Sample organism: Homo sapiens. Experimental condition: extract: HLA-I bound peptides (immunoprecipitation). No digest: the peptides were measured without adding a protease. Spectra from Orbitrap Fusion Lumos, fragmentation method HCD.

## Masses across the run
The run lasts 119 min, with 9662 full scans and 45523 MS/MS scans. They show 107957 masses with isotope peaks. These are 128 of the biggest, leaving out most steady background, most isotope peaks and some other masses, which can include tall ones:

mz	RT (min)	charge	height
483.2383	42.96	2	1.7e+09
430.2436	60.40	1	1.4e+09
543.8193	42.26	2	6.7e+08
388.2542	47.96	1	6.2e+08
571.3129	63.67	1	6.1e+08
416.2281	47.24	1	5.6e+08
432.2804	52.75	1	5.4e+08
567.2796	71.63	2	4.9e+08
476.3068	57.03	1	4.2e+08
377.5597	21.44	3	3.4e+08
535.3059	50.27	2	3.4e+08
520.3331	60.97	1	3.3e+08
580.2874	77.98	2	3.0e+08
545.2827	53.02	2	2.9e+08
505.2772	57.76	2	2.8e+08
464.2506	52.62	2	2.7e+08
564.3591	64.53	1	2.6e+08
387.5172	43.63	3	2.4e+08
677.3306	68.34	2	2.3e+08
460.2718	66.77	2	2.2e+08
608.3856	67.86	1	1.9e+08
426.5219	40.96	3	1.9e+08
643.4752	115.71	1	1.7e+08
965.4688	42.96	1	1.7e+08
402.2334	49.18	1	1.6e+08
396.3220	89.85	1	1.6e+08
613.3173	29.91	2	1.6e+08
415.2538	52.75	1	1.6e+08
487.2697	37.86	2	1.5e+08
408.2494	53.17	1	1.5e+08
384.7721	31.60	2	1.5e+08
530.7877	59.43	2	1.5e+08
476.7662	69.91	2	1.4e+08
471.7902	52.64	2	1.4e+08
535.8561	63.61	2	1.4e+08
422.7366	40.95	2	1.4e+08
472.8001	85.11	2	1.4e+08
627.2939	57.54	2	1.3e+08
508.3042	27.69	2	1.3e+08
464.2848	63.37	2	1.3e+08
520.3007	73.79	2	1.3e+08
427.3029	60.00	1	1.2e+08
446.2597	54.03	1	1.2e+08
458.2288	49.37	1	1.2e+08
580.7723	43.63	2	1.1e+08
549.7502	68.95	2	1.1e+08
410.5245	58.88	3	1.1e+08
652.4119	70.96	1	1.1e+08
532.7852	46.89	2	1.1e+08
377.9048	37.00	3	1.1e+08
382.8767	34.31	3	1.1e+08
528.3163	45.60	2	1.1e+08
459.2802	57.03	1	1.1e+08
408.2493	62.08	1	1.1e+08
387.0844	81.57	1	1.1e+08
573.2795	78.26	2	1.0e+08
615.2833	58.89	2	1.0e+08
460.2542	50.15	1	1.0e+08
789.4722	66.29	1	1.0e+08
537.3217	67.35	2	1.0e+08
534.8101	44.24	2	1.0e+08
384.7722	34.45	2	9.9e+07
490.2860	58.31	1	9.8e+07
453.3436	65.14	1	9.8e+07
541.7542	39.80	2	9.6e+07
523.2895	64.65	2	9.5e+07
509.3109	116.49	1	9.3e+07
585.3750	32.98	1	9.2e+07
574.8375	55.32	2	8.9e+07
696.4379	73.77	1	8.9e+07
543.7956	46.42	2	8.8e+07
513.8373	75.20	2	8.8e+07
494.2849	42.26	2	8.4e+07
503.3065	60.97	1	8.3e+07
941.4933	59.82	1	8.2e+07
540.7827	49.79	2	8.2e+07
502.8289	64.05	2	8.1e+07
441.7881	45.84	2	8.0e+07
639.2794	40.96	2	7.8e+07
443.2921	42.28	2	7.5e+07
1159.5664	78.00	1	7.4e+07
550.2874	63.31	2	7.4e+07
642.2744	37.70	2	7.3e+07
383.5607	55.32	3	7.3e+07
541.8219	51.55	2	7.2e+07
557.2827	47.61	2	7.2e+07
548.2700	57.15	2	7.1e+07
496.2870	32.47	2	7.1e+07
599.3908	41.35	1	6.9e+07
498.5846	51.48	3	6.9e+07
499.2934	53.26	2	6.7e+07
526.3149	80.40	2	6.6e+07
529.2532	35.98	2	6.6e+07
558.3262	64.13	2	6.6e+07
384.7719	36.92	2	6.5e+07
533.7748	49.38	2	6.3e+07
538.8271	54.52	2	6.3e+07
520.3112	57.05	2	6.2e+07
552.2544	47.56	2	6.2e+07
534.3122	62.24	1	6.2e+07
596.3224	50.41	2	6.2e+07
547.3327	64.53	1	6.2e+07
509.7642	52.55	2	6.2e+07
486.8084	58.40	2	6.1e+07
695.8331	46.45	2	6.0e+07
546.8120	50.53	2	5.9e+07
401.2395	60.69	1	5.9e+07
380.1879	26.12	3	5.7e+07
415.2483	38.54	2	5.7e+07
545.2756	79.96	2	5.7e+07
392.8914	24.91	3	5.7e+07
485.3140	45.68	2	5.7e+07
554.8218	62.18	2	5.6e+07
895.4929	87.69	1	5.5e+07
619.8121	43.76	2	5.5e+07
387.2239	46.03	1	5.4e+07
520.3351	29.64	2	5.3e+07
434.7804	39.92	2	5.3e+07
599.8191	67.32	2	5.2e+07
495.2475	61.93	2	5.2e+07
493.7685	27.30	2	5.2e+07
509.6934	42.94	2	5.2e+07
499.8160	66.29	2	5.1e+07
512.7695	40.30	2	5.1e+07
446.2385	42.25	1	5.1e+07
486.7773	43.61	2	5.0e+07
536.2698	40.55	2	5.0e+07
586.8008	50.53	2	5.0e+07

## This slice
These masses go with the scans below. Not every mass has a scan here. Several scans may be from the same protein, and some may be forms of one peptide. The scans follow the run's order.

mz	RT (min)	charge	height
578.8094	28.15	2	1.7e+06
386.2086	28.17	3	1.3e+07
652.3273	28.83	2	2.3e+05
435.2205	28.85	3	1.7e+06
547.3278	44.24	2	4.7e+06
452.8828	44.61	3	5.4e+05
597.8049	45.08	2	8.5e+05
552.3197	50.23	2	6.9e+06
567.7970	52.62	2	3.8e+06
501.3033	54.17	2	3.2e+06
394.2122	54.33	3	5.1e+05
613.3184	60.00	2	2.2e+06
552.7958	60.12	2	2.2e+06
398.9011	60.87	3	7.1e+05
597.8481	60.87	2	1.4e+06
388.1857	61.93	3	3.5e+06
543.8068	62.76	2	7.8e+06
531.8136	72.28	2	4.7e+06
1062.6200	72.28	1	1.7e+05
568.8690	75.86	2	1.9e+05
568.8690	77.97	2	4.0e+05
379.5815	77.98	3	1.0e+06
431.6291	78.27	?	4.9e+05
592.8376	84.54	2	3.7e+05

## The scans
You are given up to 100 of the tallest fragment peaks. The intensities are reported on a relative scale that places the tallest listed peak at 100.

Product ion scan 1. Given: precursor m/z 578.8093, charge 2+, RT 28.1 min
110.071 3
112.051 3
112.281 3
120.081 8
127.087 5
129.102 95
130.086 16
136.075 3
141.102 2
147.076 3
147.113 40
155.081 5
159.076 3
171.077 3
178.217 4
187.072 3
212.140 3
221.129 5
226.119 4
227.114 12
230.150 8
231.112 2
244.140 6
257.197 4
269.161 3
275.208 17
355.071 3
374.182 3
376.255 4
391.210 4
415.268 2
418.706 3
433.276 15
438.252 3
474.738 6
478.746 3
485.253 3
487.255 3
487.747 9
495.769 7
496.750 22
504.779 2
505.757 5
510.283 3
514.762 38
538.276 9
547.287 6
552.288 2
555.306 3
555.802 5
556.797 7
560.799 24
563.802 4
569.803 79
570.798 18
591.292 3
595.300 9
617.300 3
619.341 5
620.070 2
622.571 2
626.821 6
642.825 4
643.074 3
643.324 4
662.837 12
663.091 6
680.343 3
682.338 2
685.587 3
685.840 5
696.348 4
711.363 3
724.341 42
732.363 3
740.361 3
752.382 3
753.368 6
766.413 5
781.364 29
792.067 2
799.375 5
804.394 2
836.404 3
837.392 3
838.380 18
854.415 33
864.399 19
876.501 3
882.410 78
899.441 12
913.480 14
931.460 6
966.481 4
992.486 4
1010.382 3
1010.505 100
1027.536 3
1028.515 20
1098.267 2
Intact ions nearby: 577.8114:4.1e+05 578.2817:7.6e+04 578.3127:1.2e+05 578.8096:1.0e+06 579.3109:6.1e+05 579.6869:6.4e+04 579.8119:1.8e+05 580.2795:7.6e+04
Hits:
#1 SRFFGEGTKK: 0.99
From: Apolipoprotein B-100 (APOB, P04114)
Ion assignments: 1010.505 b9+, 129.102 y1-H2O+, 569.803 precursor-H2O++, 882.410 b8+, 724.341 b6+, 147.113 y1+, 854.415 a8+, 781.364 b7+, 496.750 b9-H2O++, 864.399 b8-H2O+, 275.208 y2+, 130.086 y1-NH3+, 433.276 y4+, 913.480 y8+, 227.114 b2-NH3+, 595.300 b5+, 538.276 b4+, 230.150 TK internal, 120.081 immonium F, 244.140 b2+, 753.368 a7+, 505.757 b9++, 619.341 y6+, 766.413 y7+, 696.348 a6+, 257.197 y2-H2O+, 391.210 b3+, 376.255 y3+, 992.486 b9-H2O+, 212.140 TK-H2O internal, 187.072 GE internal, 159.076 GT internal, 374.182 b3-NH3+, 510.283 a4+, 415.268 y4-H2O+

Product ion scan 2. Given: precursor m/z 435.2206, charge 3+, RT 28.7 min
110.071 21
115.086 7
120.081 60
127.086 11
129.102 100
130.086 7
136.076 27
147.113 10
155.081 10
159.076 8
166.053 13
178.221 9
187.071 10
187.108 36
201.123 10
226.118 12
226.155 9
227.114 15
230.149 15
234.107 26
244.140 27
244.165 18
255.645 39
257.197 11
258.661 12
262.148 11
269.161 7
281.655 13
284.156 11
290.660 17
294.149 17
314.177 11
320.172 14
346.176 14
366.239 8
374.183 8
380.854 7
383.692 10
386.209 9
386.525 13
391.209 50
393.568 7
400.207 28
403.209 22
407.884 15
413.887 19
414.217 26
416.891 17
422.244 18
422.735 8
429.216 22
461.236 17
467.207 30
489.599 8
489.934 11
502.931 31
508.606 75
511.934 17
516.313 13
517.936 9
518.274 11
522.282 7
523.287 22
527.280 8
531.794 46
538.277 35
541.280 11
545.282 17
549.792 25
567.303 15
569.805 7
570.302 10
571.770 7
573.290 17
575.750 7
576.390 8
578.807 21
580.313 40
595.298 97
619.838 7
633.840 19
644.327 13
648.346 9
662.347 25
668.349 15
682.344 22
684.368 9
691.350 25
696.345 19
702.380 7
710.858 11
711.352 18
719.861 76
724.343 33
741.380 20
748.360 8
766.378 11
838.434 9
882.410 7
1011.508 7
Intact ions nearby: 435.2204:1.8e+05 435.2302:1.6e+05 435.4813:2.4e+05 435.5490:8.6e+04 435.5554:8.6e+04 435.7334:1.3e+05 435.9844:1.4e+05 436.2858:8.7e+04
Against scan 1, this peptide measures about 147.04 Da heavier. The peaks in common include that scan's b2+, b3+, b4+, b5+, b6+ and b8+. Moved by the same mass: scan 1's y1+ to 294.149 (y2+ here), y2+ to 422.244 (y3+ here), y3+ to 523.287 (y4+ here), y4+ to 580.313 (y5+ here), y6+ to 766.378 (y7+ here).
Hits:
#1 SRFFGEGTKKM(ox): 0.99
From: Apolipoprotein B-100 (APOB, P04114)
Ion assignments: 595.298 b5+, 120.081 immonium F, 391.209 b3+, 580.313 y5+, 538.277 b4+, 724.343 b6+, 244.140 b2+, 691.350 y6-H2O+, 523.287 y4+, 429.216 precursor-H2O+++, 413.887 precursor-CH4SO+++, 696.345 a6+, 422.244 y3+, 290.660 y5++, 294.149 y2+, 227.114 b2-NH3+, 230.149 y2-CH4SO+, 567.303 a5+, 346.176 y6-H2O++, 281.655 y5-H2O++, 516.313 y5-CH4SO+, 166.053 y1+, 258.661 y5-CH4SO++, 766.378 y7+, 262.148 y4++, 570.302 b10++ M+1, 383.692 y7++, 374.183 b3-NH3+, 748.360 y7-H2O+, 702.380 y7-CH4SO+, 882.410 b8+, 569.805 b10++

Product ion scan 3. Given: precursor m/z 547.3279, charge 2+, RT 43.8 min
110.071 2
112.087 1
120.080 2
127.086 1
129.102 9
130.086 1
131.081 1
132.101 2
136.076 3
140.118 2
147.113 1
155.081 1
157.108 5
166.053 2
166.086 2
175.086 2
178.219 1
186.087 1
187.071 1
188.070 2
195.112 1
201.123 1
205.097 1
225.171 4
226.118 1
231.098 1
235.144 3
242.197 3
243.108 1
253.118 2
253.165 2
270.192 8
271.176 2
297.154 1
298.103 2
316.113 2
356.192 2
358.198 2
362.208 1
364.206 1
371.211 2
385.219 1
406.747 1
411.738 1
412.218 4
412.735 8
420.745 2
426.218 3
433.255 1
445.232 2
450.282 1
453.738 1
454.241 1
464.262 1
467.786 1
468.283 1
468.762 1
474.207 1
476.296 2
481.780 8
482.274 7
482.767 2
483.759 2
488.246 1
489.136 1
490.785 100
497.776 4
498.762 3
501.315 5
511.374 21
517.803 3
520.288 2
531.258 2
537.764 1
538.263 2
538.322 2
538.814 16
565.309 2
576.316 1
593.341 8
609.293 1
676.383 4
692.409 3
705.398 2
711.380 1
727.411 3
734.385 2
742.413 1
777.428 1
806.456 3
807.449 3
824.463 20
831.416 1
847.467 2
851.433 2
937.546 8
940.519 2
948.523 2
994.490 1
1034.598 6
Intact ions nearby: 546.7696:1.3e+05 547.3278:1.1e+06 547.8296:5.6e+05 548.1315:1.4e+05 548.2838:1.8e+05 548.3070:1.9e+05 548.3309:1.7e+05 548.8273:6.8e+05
Hits: unidentified

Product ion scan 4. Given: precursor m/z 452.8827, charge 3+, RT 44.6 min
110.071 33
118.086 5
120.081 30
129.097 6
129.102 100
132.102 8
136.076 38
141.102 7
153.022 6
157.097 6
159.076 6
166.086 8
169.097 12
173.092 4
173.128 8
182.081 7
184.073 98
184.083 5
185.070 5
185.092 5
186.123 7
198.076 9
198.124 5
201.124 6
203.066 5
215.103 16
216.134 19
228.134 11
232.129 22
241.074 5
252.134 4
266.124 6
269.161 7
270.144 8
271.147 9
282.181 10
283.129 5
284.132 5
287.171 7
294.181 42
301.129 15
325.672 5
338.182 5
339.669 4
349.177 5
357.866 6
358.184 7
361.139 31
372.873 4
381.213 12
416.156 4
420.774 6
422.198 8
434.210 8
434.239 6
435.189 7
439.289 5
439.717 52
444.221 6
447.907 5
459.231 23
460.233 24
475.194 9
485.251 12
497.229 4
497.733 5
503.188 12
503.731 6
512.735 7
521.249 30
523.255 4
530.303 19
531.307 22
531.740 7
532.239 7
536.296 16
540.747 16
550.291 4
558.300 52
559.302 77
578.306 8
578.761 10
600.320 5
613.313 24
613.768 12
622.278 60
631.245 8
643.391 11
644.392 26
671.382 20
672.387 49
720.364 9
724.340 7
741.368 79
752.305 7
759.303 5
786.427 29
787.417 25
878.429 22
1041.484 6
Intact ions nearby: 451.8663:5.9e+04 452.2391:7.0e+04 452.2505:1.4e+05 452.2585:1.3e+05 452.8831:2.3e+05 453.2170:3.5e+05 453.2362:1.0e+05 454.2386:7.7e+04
Hits:
#1 ISDYHQQFRY: 0.99
From: Apolipoprotein B-100 (APOB, P04114)
Ion assignments: 741.368 y5+, 622.278 y9++, 439.717 y6++, 136.076 immonium Y, 110.071 immonium H, 521.249 y7++, 120.081 immonium F, 613.313 y4+, 878.429 y6+, 485.251 y3+, 503.188 SDYH internal, 613.768 y9-NH3++, 578.761 y8++, 173.128 a2+, 724.340 y5-NH3+, 182.081 y1+, 512.735 y7-NH3++, 1041.484 y7+, 201.124 b2+, 338.182 y2+, 416.156 DYH internal

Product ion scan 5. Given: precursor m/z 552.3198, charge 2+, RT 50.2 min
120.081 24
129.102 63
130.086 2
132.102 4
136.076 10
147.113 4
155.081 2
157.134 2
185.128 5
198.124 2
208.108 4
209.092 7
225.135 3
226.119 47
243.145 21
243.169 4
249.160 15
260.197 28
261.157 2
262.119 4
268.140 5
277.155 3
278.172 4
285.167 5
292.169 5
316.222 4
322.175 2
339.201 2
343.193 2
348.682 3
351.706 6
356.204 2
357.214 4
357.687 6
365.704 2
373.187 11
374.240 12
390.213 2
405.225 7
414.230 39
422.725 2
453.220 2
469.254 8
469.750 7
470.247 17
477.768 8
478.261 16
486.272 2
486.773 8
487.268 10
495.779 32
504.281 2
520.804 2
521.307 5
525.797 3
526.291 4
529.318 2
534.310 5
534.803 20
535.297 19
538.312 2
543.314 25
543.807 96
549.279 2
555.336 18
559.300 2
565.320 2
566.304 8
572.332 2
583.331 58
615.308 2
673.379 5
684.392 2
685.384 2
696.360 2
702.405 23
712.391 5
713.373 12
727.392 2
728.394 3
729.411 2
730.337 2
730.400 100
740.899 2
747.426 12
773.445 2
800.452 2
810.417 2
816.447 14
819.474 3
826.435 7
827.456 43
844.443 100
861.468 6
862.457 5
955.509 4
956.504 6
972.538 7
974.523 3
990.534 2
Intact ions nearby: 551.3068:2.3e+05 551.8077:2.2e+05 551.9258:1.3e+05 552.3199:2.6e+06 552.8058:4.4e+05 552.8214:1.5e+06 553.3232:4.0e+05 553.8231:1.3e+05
Hits:
#1 QRANLFNKL: 0.99
From: Apolipoprotein B-100 (APOB, P04114)
Ion assignments: 730.400 b6+, 844.443 b7+, 543.807 precursor-NH3++, 583.331 b5+, 260.197 y2+, 543.314 precursor-H2O++, 120.081 immonium F, 702.405 a6+, 243.145 NK internal, 555.336 a5+, 470.247 b4+, 478.261 b8-NH3++, 816.447 a7+, 713.373 b6-NH3+, 374.240 y3+, 477.768 b8-H2O++, 566.304 b5-NH3+, 486.773 b8++, 826.435 b7-H2O+, 972.538 b8+, 712.391 b6-H2O+, 285.167 b2+, 292.169 b5++, 268.140 b2-NH3+, 521.307 y4+, 357.214 y3-NH3+, 243.169 y2-NH3+, 955.509 b8-NH3+, 132.102 y1+, 262.119 FN internal, 819.474 y7+, 504.281 y4-NH3+, 390.213 FNK internal, 422.725 b7++, 356.204 b3+, 365.704 b6++, 453.220 b4-NH3+, 565.320 b5-H2O+, 261.157 y4++

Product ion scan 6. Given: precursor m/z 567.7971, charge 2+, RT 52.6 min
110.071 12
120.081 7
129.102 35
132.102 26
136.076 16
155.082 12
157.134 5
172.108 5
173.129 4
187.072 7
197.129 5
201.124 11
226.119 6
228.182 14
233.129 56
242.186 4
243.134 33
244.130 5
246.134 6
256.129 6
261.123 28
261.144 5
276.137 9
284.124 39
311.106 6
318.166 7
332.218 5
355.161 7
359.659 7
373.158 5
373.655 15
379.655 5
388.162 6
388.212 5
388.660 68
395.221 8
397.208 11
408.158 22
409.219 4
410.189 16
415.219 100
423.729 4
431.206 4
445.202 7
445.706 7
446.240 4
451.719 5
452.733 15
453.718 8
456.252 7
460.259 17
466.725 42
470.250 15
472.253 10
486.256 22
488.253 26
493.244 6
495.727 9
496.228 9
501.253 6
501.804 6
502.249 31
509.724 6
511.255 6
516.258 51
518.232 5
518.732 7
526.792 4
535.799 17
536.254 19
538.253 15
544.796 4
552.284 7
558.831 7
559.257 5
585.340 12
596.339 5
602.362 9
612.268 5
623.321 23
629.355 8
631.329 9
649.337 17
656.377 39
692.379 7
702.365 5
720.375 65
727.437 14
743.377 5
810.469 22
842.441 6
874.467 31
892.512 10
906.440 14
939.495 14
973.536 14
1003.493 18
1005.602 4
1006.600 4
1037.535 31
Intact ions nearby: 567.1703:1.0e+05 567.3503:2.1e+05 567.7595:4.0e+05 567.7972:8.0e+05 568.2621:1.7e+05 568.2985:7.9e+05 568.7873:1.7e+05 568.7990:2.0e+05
Hits:
#1 PYM(ox)KLAPGEL: 0.99
From: Apolipoprotein B-100 (APOB, P04114)
Ion assignments: 415.219 y4+, 720.375 b6+, 233.129 a2+, 656.377 b6-CH4SO+, 284.124 PGE internal, 243.134 y2-H2O+, 1037.535 y9+, 502.249 b9++, 261.123 b2+, 132.102 y1+, 486.256 y5+, 810.469 y8-CH4SO+, 408.158 b3+, 536.254 b4+, 1003.493 b9+, 535.799 precursor-CH4SO++, 460.259 M(ox)KLA internal, 649.337 b5+, 136.076 immonium Y, 973.536 y9-CH4SO+, 939.495 b9-CH4SO+, 727.437 y7+, 585.340 b5-CH4SO+, 397.208 y4-H2O+, 472.253 b4-CH4SO+, 631.329 b5-H2O+, 692.379 a6+, 552.284 YM(ox)KL internal, 355.161 APGE internal, 318.166 y3+, 226.119 APG internal, 493.244 b9-H2O++, 261.144 y2+, 702.365 b6-H2O+, 409.219 b7++

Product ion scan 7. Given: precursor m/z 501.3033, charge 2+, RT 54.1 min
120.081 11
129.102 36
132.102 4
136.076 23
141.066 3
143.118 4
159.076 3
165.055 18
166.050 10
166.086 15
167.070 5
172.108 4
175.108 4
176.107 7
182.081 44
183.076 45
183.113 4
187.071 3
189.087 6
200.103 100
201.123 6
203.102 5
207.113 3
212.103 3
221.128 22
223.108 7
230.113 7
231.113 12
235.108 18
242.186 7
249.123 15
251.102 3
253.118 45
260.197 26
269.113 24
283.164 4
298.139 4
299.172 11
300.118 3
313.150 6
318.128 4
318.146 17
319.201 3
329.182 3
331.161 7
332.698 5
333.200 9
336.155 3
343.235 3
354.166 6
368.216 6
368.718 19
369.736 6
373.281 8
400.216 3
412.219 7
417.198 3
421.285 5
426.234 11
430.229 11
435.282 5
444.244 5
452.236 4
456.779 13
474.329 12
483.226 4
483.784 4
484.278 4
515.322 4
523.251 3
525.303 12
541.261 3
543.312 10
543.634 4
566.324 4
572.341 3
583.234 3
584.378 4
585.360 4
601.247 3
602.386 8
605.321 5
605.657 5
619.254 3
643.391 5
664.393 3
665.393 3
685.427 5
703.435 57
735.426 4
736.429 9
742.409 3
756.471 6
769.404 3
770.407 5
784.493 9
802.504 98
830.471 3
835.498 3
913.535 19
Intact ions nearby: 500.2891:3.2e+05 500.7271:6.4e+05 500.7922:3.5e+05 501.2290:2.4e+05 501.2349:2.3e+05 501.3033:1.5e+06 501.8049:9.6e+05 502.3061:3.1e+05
Hits:
#1 AQVTQTLKL: 0.99
From: Apolipoprotein B-100 (APOB, P04114)
Ion assignments: 200.103 b2+, 802.504 y7+, 703.435 y6+, 183.076 b2-NH3+, 260.197 y2+, 913.535 y8-NH3+, 456.779 y8-H2O++, 474.329 y4+, 430.229 VTQT internal, 299.172 b3+, 784.493 y7-H2O+, 602.386 y5+, 373.281 y3+, 331.161 TQT internal, 242.186 y2-H2O+, 313.150 TQT-H2O internal, 444.244 TQTL internal, 685.427 y6-H2O+, 585.360 y5-NH3+, 132.102 y1+, 172.108 a2+, 584.378 y5-H2O+, 742.409 b7+, 343.235 TLK internal, 400.216 b4+, 329.182 QVT internal

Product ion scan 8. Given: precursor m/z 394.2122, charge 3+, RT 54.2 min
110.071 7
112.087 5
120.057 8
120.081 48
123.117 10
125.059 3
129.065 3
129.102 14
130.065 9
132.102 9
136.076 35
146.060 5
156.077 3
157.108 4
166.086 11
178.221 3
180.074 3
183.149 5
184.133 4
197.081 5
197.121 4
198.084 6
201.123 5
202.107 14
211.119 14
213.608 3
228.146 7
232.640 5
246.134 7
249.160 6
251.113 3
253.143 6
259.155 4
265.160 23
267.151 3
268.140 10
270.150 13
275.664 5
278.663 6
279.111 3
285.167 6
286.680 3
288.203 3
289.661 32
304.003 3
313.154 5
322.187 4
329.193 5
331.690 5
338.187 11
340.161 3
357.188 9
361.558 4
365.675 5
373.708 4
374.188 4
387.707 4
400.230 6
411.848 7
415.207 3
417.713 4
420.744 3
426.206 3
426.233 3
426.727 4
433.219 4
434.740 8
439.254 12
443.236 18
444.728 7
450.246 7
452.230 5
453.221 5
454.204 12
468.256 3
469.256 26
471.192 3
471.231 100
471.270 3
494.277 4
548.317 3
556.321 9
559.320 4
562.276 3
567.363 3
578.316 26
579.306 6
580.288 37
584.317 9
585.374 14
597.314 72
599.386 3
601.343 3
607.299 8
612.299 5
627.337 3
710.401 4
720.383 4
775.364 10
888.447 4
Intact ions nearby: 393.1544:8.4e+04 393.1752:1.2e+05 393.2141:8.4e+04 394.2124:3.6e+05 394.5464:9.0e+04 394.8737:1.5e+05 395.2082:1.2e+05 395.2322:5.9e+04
Hits:
#1 ARENIQRFF: 0.99
From: Serum amyloid A-1 protein (SAA1, P0DJI8)
Ion assignments: 471.231 b4+, 597.314 y4+, 120.081 immonium F, 580.288 y4-NH3+, 469.256 y3+, 443.236 a4+, 211.119 b2-NH3+, 454.204 b4-NH3+, 166.086 y1+, 584.317 b5+, 556.321 a5+, 357.188 b3+, 434.740 b7++, 228.146 b2+, 285.167 QR internal, 579.306 y4-H2O+, 453.221 b4-H2O+, 329.193 a3+, 112.087 immonium R-NH3, 452.230 y3-NH3+, 313.154 y2+, 710.401 y5+, 340.161 b3-NH3+

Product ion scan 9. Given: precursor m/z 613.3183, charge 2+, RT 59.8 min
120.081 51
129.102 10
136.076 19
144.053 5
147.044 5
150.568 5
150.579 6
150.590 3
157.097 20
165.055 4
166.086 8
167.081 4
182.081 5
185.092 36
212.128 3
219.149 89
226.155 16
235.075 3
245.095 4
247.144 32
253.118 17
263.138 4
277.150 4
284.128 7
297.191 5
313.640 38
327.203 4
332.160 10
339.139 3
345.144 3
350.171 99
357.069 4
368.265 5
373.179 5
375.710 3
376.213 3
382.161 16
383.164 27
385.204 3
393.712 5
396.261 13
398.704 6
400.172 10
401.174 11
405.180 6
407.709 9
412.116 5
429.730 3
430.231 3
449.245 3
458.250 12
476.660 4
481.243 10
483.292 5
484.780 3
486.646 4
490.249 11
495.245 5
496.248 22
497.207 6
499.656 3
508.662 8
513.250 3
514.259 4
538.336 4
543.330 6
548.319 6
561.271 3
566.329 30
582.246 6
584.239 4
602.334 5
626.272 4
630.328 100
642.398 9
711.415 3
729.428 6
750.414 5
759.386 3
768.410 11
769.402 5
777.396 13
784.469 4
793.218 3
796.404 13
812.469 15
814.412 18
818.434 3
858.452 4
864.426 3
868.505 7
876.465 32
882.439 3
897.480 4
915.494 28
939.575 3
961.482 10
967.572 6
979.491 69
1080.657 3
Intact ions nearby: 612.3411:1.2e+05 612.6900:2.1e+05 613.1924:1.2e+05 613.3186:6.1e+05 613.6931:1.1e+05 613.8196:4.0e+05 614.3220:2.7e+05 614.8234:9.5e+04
Hits:
#1 VFPKAVSM(ox)PSF: 0.99
From: Apolipoprotein B-100 (APOB, P04114)
Ion assignments: 630.328 PKAVSM(ox) internal, 350.171 y3+, 219.149 a2+, 979.491 y9+, 120.081 immonium F, 185.092 PS internal, 247.144 b2+, 876.465 b8+, 915.494 y9-CH4SO+, 157.097 PS-CO internal, 253.118 y2+, 226.155 PK internal, 812.469 b8-CH4SO+, 396.261 PKAV internal, 458.250 y9-CH4SO++, 490.249 y9++, 481.243 y9-H2O++, 332.160 y3-H2O+, 961.482 y9-H2O+, 642.398 b6+, 166.086 y1+, 729.428 b7+, 497.207 y4+, 543.330 b5+, 405.180 AVSM(ox) internal, 483.292 PKAVS internal, 297.191 PKA internal, 858.452 b8-H2O+, 167.081 PS-H2O internal, 584.239 y5+, 245.095 M(ox)P internal, 882.439 y8+, 711.415 b7-H2O+, 430.231 b8-H2O++ M+1, 429.730 b8-H2O++, 235.075 SM(ox) internal, 864.426 y8-H2O+

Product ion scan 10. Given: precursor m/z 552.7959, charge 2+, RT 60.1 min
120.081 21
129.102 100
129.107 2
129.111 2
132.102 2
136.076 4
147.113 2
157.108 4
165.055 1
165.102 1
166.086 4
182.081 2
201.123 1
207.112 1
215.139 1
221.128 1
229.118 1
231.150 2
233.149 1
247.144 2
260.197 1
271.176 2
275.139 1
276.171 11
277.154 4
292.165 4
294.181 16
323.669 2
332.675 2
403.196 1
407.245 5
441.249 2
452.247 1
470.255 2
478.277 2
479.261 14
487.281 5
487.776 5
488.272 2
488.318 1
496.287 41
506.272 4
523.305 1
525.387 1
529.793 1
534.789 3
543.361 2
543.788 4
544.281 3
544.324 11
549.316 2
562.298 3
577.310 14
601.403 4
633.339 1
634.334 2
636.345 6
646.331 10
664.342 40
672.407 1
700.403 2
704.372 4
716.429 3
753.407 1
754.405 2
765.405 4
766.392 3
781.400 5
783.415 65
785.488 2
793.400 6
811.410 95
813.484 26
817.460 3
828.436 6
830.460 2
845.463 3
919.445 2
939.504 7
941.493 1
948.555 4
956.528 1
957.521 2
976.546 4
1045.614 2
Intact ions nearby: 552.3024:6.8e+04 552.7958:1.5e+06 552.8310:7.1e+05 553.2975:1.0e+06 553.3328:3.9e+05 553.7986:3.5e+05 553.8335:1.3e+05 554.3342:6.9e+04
Hits:
#1 RYSVASFKF: 0.99
From: Myogenesis-regulating glycosidase (MYORG, Q6NSJ0)
Ion assignments: 811.410 b7+, 783.415 a7+, 664.342 b6+, 120.081 immonium F, 294.181 y2+, 577.310 b5+, 276.171 y2-H2O+, 646.331 b6-H2O+, 939.504 b8+, 636.345 a6+, 793.400 b7-H2O+, 166.086 y1+, 506.272 b4+, 136.076 immonium Y, 277.154 y2-NH3+, 543.788 precursor-H2O++, 544.281 precursor-NH3++, 549.316 a5+, 441.249 y3+, 323.669 b6-H2O++, 470.255 b8++, 478.277 a4+, 332.675 b6++

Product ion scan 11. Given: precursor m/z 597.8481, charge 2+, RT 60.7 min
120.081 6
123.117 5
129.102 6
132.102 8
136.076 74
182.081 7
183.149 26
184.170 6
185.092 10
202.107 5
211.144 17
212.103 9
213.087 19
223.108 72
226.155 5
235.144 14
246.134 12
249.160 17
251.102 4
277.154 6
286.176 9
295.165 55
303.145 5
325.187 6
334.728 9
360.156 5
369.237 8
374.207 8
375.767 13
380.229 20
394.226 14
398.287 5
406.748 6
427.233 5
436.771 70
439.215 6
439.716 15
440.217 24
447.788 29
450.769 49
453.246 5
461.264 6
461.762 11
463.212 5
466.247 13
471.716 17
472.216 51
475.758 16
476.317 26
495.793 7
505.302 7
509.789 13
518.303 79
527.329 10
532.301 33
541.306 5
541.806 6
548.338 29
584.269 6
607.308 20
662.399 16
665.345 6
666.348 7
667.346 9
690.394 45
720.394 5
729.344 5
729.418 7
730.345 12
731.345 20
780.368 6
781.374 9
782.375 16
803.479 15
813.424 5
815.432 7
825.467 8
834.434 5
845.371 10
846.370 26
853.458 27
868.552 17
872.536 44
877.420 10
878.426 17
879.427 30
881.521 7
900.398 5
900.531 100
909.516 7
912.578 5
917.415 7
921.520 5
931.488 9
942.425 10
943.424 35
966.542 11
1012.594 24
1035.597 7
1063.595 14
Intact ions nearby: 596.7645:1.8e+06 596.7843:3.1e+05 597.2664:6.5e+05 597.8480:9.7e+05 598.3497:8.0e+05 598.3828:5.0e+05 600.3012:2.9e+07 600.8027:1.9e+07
Hits:
#1 RIKEYPLYI: 0.99
From: FERM domain-containing protein 4A (FRMD4A, Q9P2Q2)
Ion assignments: 900.531 b7+, 136.076 immonium Y, 295.165 y2+, 450.769 b7++, 690.394 b5+, 872.536 a7+, 532.301 b8++, 662.399 a5+, 394.226 b6++, 1063.595 b8+, 527.329 b4+, 374.207 YPL internal, 132.102 y1+, 505.302 y4+, 1035.597 a8+, 277.154 y2-H2O+, 398.287 b3+
Further peaks fit a co-eluting peptide: VYPNLPKESF/2 at m/z 597.31, with 607.308 y5+, 720.394 y6+, 834.434 y7+, 931.488 y8+

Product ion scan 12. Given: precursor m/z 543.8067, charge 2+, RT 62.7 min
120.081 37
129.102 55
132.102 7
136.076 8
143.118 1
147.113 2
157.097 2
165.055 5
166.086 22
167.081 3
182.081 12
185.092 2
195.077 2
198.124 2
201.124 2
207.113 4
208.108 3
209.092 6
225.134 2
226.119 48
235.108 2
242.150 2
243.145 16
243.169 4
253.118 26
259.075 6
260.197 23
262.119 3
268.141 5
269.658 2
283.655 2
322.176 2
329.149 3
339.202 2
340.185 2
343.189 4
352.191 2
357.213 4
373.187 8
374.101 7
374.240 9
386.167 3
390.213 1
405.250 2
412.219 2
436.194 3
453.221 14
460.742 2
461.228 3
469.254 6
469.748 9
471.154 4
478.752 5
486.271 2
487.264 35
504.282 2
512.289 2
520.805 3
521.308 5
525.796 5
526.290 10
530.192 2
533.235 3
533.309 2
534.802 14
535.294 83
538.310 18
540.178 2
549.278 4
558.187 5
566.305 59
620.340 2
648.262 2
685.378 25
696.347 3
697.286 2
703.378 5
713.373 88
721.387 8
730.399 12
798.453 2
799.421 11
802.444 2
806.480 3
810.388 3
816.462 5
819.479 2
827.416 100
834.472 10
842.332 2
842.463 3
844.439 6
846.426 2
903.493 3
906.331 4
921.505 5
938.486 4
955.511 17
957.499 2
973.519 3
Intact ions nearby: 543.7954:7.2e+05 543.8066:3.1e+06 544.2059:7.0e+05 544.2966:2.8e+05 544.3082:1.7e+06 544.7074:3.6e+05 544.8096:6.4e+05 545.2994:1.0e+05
Compared with scan 5, the neutral mass is about 17.03 Da lighter. The peaks in common include scan 5's y1+, y2+, y3+, y4+ and y7+. Moved by the same mass, divided by the ion's charge: that scan's b2+ to 268.141, b4+ to 453.221, b5+ to 566.305, b5++ to 283.655, b6+ to 713.373.
Hits:
#1 (pyro)-QRANLFNKL: 0.99
From: Apolipoprotein B-100 (APOB, P04114)
Ion assignments: 827.416 b7+, 713.373 b6+, 535.294 precursor-NH3++, 566.305 b5+, 120.081 immonium F, 685.378 a6+, 260.197 y2+, 538.310 a5+, 955.511 b8+, 243.145 NK internal, 453.221 b4+, 534.802 precursor-H2O++, 799.421 a7+, 469.748 b8-NH3++, 374.240 y3+, 132.102 y1+, 469.254 b8-H2O++, 268.141 b2+, 521.308 y4+, 549.278 b5-NH3+, 243.169 y2-NH3+, 938.486 b8-NH3+, 357.213 y3-NH3+, 696.347 b6-NH3+, 810.388 b7-NH3+, 262.119 FN internal, 436.194 b4-NH3+, 819.479 y7+, 504.282 y4-NH3+, 802.444 y7-NH3+, 283.655 b5++, 390.213 FNK internal
Further peaks fit a co-eluting peptide: KYLQSTISF/2 at m/z 543.80, with 166.086 y1+, 253.118 y2+, 405.250 b3+, 533.309 b4+, 620.340 b5+, 721.387 b6+, 834.472 b7+, 921.505 b8+

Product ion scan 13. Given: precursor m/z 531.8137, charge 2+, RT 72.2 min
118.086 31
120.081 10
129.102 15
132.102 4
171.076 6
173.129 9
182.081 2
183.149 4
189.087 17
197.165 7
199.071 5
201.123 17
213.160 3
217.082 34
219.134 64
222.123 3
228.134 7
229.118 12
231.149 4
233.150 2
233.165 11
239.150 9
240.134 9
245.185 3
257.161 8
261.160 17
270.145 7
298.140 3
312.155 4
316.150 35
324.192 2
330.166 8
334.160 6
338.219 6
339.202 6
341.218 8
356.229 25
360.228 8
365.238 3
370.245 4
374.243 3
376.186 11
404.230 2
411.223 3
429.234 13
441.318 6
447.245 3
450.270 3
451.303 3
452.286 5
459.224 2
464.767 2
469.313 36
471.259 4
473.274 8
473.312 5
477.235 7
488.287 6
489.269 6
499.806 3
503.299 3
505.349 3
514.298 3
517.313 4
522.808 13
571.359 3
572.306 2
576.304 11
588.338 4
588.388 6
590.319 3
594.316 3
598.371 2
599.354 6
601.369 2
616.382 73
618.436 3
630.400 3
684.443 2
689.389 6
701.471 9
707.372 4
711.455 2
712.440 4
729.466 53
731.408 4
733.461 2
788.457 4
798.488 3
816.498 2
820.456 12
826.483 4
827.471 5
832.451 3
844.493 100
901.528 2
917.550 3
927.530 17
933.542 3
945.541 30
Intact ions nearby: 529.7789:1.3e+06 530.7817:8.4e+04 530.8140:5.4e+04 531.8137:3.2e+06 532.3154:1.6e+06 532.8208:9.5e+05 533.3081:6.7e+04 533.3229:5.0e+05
Hits:
#1 KQVLFLDTV: 0.99
From: Apolipoprotein B-100 (APOB, P04114)
Ion assignments: 844.493 b7+, 616.382 b5+, 219.134 y2+, 729.466 b6+, 469.313 b4+, 316.150 y3-H2O+, 217.082 DT internal, 118.086 y1+, 945.541 b8+, 356.229 b3+, 201.123 y2-H2O+, 189.087 DT-CO internal, 261.160 LF internal, 927.530 b8-H2O+, 429.234 y4-H2O+, 522.808 precursor-H2O++, 229.118 LD internal, 576.304 y5-H2O+, 376.186 FLD internal, 233.165 LF-CO internal, 120.081 immonium F, 240.134 b2-NH3+, 701.471 a6+, 239.150 b2-H2O+, 257.161 b2+, 473.274 b8++, 360.228 VLF internal, 330.166 LDT internal, 341.218 QVL internal, 477.235 FLDT internal, 228.134 QV internal, 689.389 y6-H2O+, 334.160 y3+, 441.318 a4+, 489.269 LFLD internal, 338.219 b3-H2O+, 588.388 a5+, 599.354 b5-NH3+, 488.287 QVLF internal, 339.202 b3-NH3+, 199.071 DT-H2O internal, 827.471 b7-NH3+, 473.312 VLFL internal, 452.286 b4-NH3+, 712.440 b6-NH3+, 826.483 b7-H2O+, 788.457 y7-H2O+, 312.155 LDT-H2O internal, 365.238 b6++, 917.550 a8+, 213.160 VL internal, 374.243 LFL internal, 451.303 b4-H2O+, 447.245 y4+, 594.316 y5+, 598.371 b5-H2O+, 816.498 a7+, 711.455 b6-H2O+

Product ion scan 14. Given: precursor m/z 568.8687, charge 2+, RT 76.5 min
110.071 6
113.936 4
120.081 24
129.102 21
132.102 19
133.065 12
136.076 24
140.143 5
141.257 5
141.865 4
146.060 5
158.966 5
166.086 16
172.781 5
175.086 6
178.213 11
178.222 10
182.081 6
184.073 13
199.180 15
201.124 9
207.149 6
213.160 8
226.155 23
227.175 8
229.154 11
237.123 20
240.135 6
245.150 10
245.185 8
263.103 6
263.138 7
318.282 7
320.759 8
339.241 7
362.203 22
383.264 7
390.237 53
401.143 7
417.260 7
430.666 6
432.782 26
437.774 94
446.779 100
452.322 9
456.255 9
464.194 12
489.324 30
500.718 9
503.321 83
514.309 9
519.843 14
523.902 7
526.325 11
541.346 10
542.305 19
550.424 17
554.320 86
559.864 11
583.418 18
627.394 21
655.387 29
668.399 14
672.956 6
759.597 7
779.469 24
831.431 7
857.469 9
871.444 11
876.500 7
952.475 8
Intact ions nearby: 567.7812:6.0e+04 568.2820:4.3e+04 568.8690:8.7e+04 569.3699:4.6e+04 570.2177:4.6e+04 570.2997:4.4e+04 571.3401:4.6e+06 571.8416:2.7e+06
Hits:
#1 RLFHPKLII: 0.95
From: Serine hydroxymethyltransferase, cytosolic (SHMT1, P34896)
Ion assignments: 446.779 b7++, 437.774 b7-H2O++, 554.320 b4+, 503.321 b8++, 390.237 b6++, 779.469 b6+, 120.081 immonium F, 226.155 PK internal, 132.102 y1+, 583.418 y5+, 559.864 precursor-H2O++, 526.325 a4+, 452.322 PKLI internal, 245.185 y2+, 227.175 y2-H2O+, 417.260 b3+, 339.241 PKL internal, 110.071 immonium H

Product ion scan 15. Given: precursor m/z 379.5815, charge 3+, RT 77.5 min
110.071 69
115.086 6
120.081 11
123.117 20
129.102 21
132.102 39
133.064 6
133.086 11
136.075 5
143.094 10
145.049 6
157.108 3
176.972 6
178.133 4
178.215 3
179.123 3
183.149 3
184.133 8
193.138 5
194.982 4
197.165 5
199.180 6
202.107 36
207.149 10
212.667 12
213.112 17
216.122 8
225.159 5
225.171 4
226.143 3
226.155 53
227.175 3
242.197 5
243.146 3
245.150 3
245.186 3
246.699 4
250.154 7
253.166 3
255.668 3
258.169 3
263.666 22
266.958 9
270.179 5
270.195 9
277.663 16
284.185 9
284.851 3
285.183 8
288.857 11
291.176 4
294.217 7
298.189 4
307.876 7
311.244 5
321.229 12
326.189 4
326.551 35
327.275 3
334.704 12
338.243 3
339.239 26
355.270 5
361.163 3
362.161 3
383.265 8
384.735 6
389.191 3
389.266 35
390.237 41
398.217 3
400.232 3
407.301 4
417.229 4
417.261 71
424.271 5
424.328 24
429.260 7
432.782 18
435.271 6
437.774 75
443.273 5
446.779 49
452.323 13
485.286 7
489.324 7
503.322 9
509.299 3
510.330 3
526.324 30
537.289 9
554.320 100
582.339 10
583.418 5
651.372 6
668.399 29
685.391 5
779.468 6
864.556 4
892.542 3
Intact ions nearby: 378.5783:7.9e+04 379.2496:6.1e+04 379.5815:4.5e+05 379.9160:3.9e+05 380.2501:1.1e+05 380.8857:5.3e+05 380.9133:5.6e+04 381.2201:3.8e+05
The same neutral mass as scan 14, at another charge. The peaks in common include that scan's b4+, b6+, b6++, b7++, b8++, y1+, y2+ and y5+.
Hits:
#1 RLFHPKLII: 0.99
From: Serine hydroxymethyltransferase, cytosolic (SHMT1, P34896)
Ion assignments: 554.320 b4+, 437.774 b7-H2O++, 417.261 b3+, 110.071 immonium H, 226.155 PK internal, 446.779 b7++, 390.237 b6++, 132.102 y1+, 389.266 a3+, 526.324 a4+, 339.239 PKL internal, 277.663 b4++, 452.323 PKLI internal, 120.081 immonium F, 270.195 b2+, 503.322 b8++, 537.289 b4-NH3+, 779.468 b6+, 651.372 b5+, 583.418 y5+, 242.197 a2+, 355.270 KLI internal, 326.189 b5++, 245.186 y2+, 227.175 y2-H2O+, 400.232 b3-NH3+, 253.166 b2-NH3+, 398.217 LFH internal

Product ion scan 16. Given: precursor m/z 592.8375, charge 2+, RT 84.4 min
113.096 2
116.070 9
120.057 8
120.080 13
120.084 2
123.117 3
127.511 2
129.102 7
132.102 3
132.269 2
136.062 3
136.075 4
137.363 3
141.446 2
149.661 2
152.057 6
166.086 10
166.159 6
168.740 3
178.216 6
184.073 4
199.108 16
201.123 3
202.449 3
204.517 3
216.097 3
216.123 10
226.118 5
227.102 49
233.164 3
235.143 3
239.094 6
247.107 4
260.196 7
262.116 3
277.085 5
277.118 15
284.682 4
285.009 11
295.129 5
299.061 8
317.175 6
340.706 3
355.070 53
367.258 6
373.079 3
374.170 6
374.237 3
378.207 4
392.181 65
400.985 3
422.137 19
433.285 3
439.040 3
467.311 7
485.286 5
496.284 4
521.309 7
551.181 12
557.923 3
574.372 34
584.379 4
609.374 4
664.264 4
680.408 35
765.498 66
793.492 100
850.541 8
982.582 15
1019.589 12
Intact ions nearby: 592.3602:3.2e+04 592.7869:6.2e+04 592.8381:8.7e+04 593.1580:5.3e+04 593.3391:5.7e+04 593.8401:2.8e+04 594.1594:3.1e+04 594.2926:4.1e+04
Hits:
#1 RLPEIAIPEF: 0.99
From: Apolipoprotein B-100 (APOB, P04114)
Ion assignments: 793.492 b7+, 765.498 a7+, 392.181 y3+, 680.408 b6+, 277.118 y2-H2O+, 120.080 immonium F, 1019.589 b9+, 166.086 y1+, 374.170 y3-H2O+, 295.129 y2+, 609.374 b5+, 496.284 b4+, 340.706 b6++

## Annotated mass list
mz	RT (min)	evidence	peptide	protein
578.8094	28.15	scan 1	SRFFGEGTKK	APOB
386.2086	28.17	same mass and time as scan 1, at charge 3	SRFFGEGTKK	APOB
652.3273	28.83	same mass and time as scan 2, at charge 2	SRFFGEGTKKM(ox)	APOB
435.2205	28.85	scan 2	SRFFGEGTKKM(ox)	APOB
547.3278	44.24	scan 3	unknown	-
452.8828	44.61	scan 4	ISDYHQQFRY	APOB
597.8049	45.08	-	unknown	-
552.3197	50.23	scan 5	QRANLFNKL	APOB
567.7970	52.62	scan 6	PYM(ox)KLAPGEL	APOB
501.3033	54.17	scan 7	AQVTQTLKL	APOB
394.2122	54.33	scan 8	ARENIQRFF	SAA1
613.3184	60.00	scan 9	VFPKAVSM(ox)PSF	APOB
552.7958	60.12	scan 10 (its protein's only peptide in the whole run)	RYSVASFKF	MYORG (rests on one peptide)
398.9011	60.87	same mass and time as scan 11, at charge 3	RIKEYPLYI	FRMD4A
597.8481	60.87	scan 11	RIKEYPLYI	FRMD4A
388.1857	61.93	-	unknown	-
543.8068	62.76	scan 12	(pyro)-QRANLFNKL	APOB
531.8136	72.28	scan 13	KQVLFLDTV	APOB
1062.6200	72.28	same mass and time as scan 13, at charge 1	KQVLFLDTV	APOB
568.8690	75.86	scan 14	RLFHPKLII	SHMT1
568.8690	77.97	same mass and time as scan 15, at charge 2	RLFHPKLII	SHMT1
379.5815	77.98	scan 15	RLFHPKLII	SHMT1
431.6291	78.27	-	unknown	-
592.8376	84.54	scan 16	RLPEIAIPEF	APOB

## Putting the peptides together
- Scans 1, 2, 4, 5, 6, 7, 9, 12, 13 and 16: 9 peptides of Apolipoprotein B-100 (APOB, P04114). These scans cover residues 174-182, 280-288, 296-306, 343-351, 2712-2721, 3273-3283, 4488-4497 and 4550-4559 of its 4563 residues.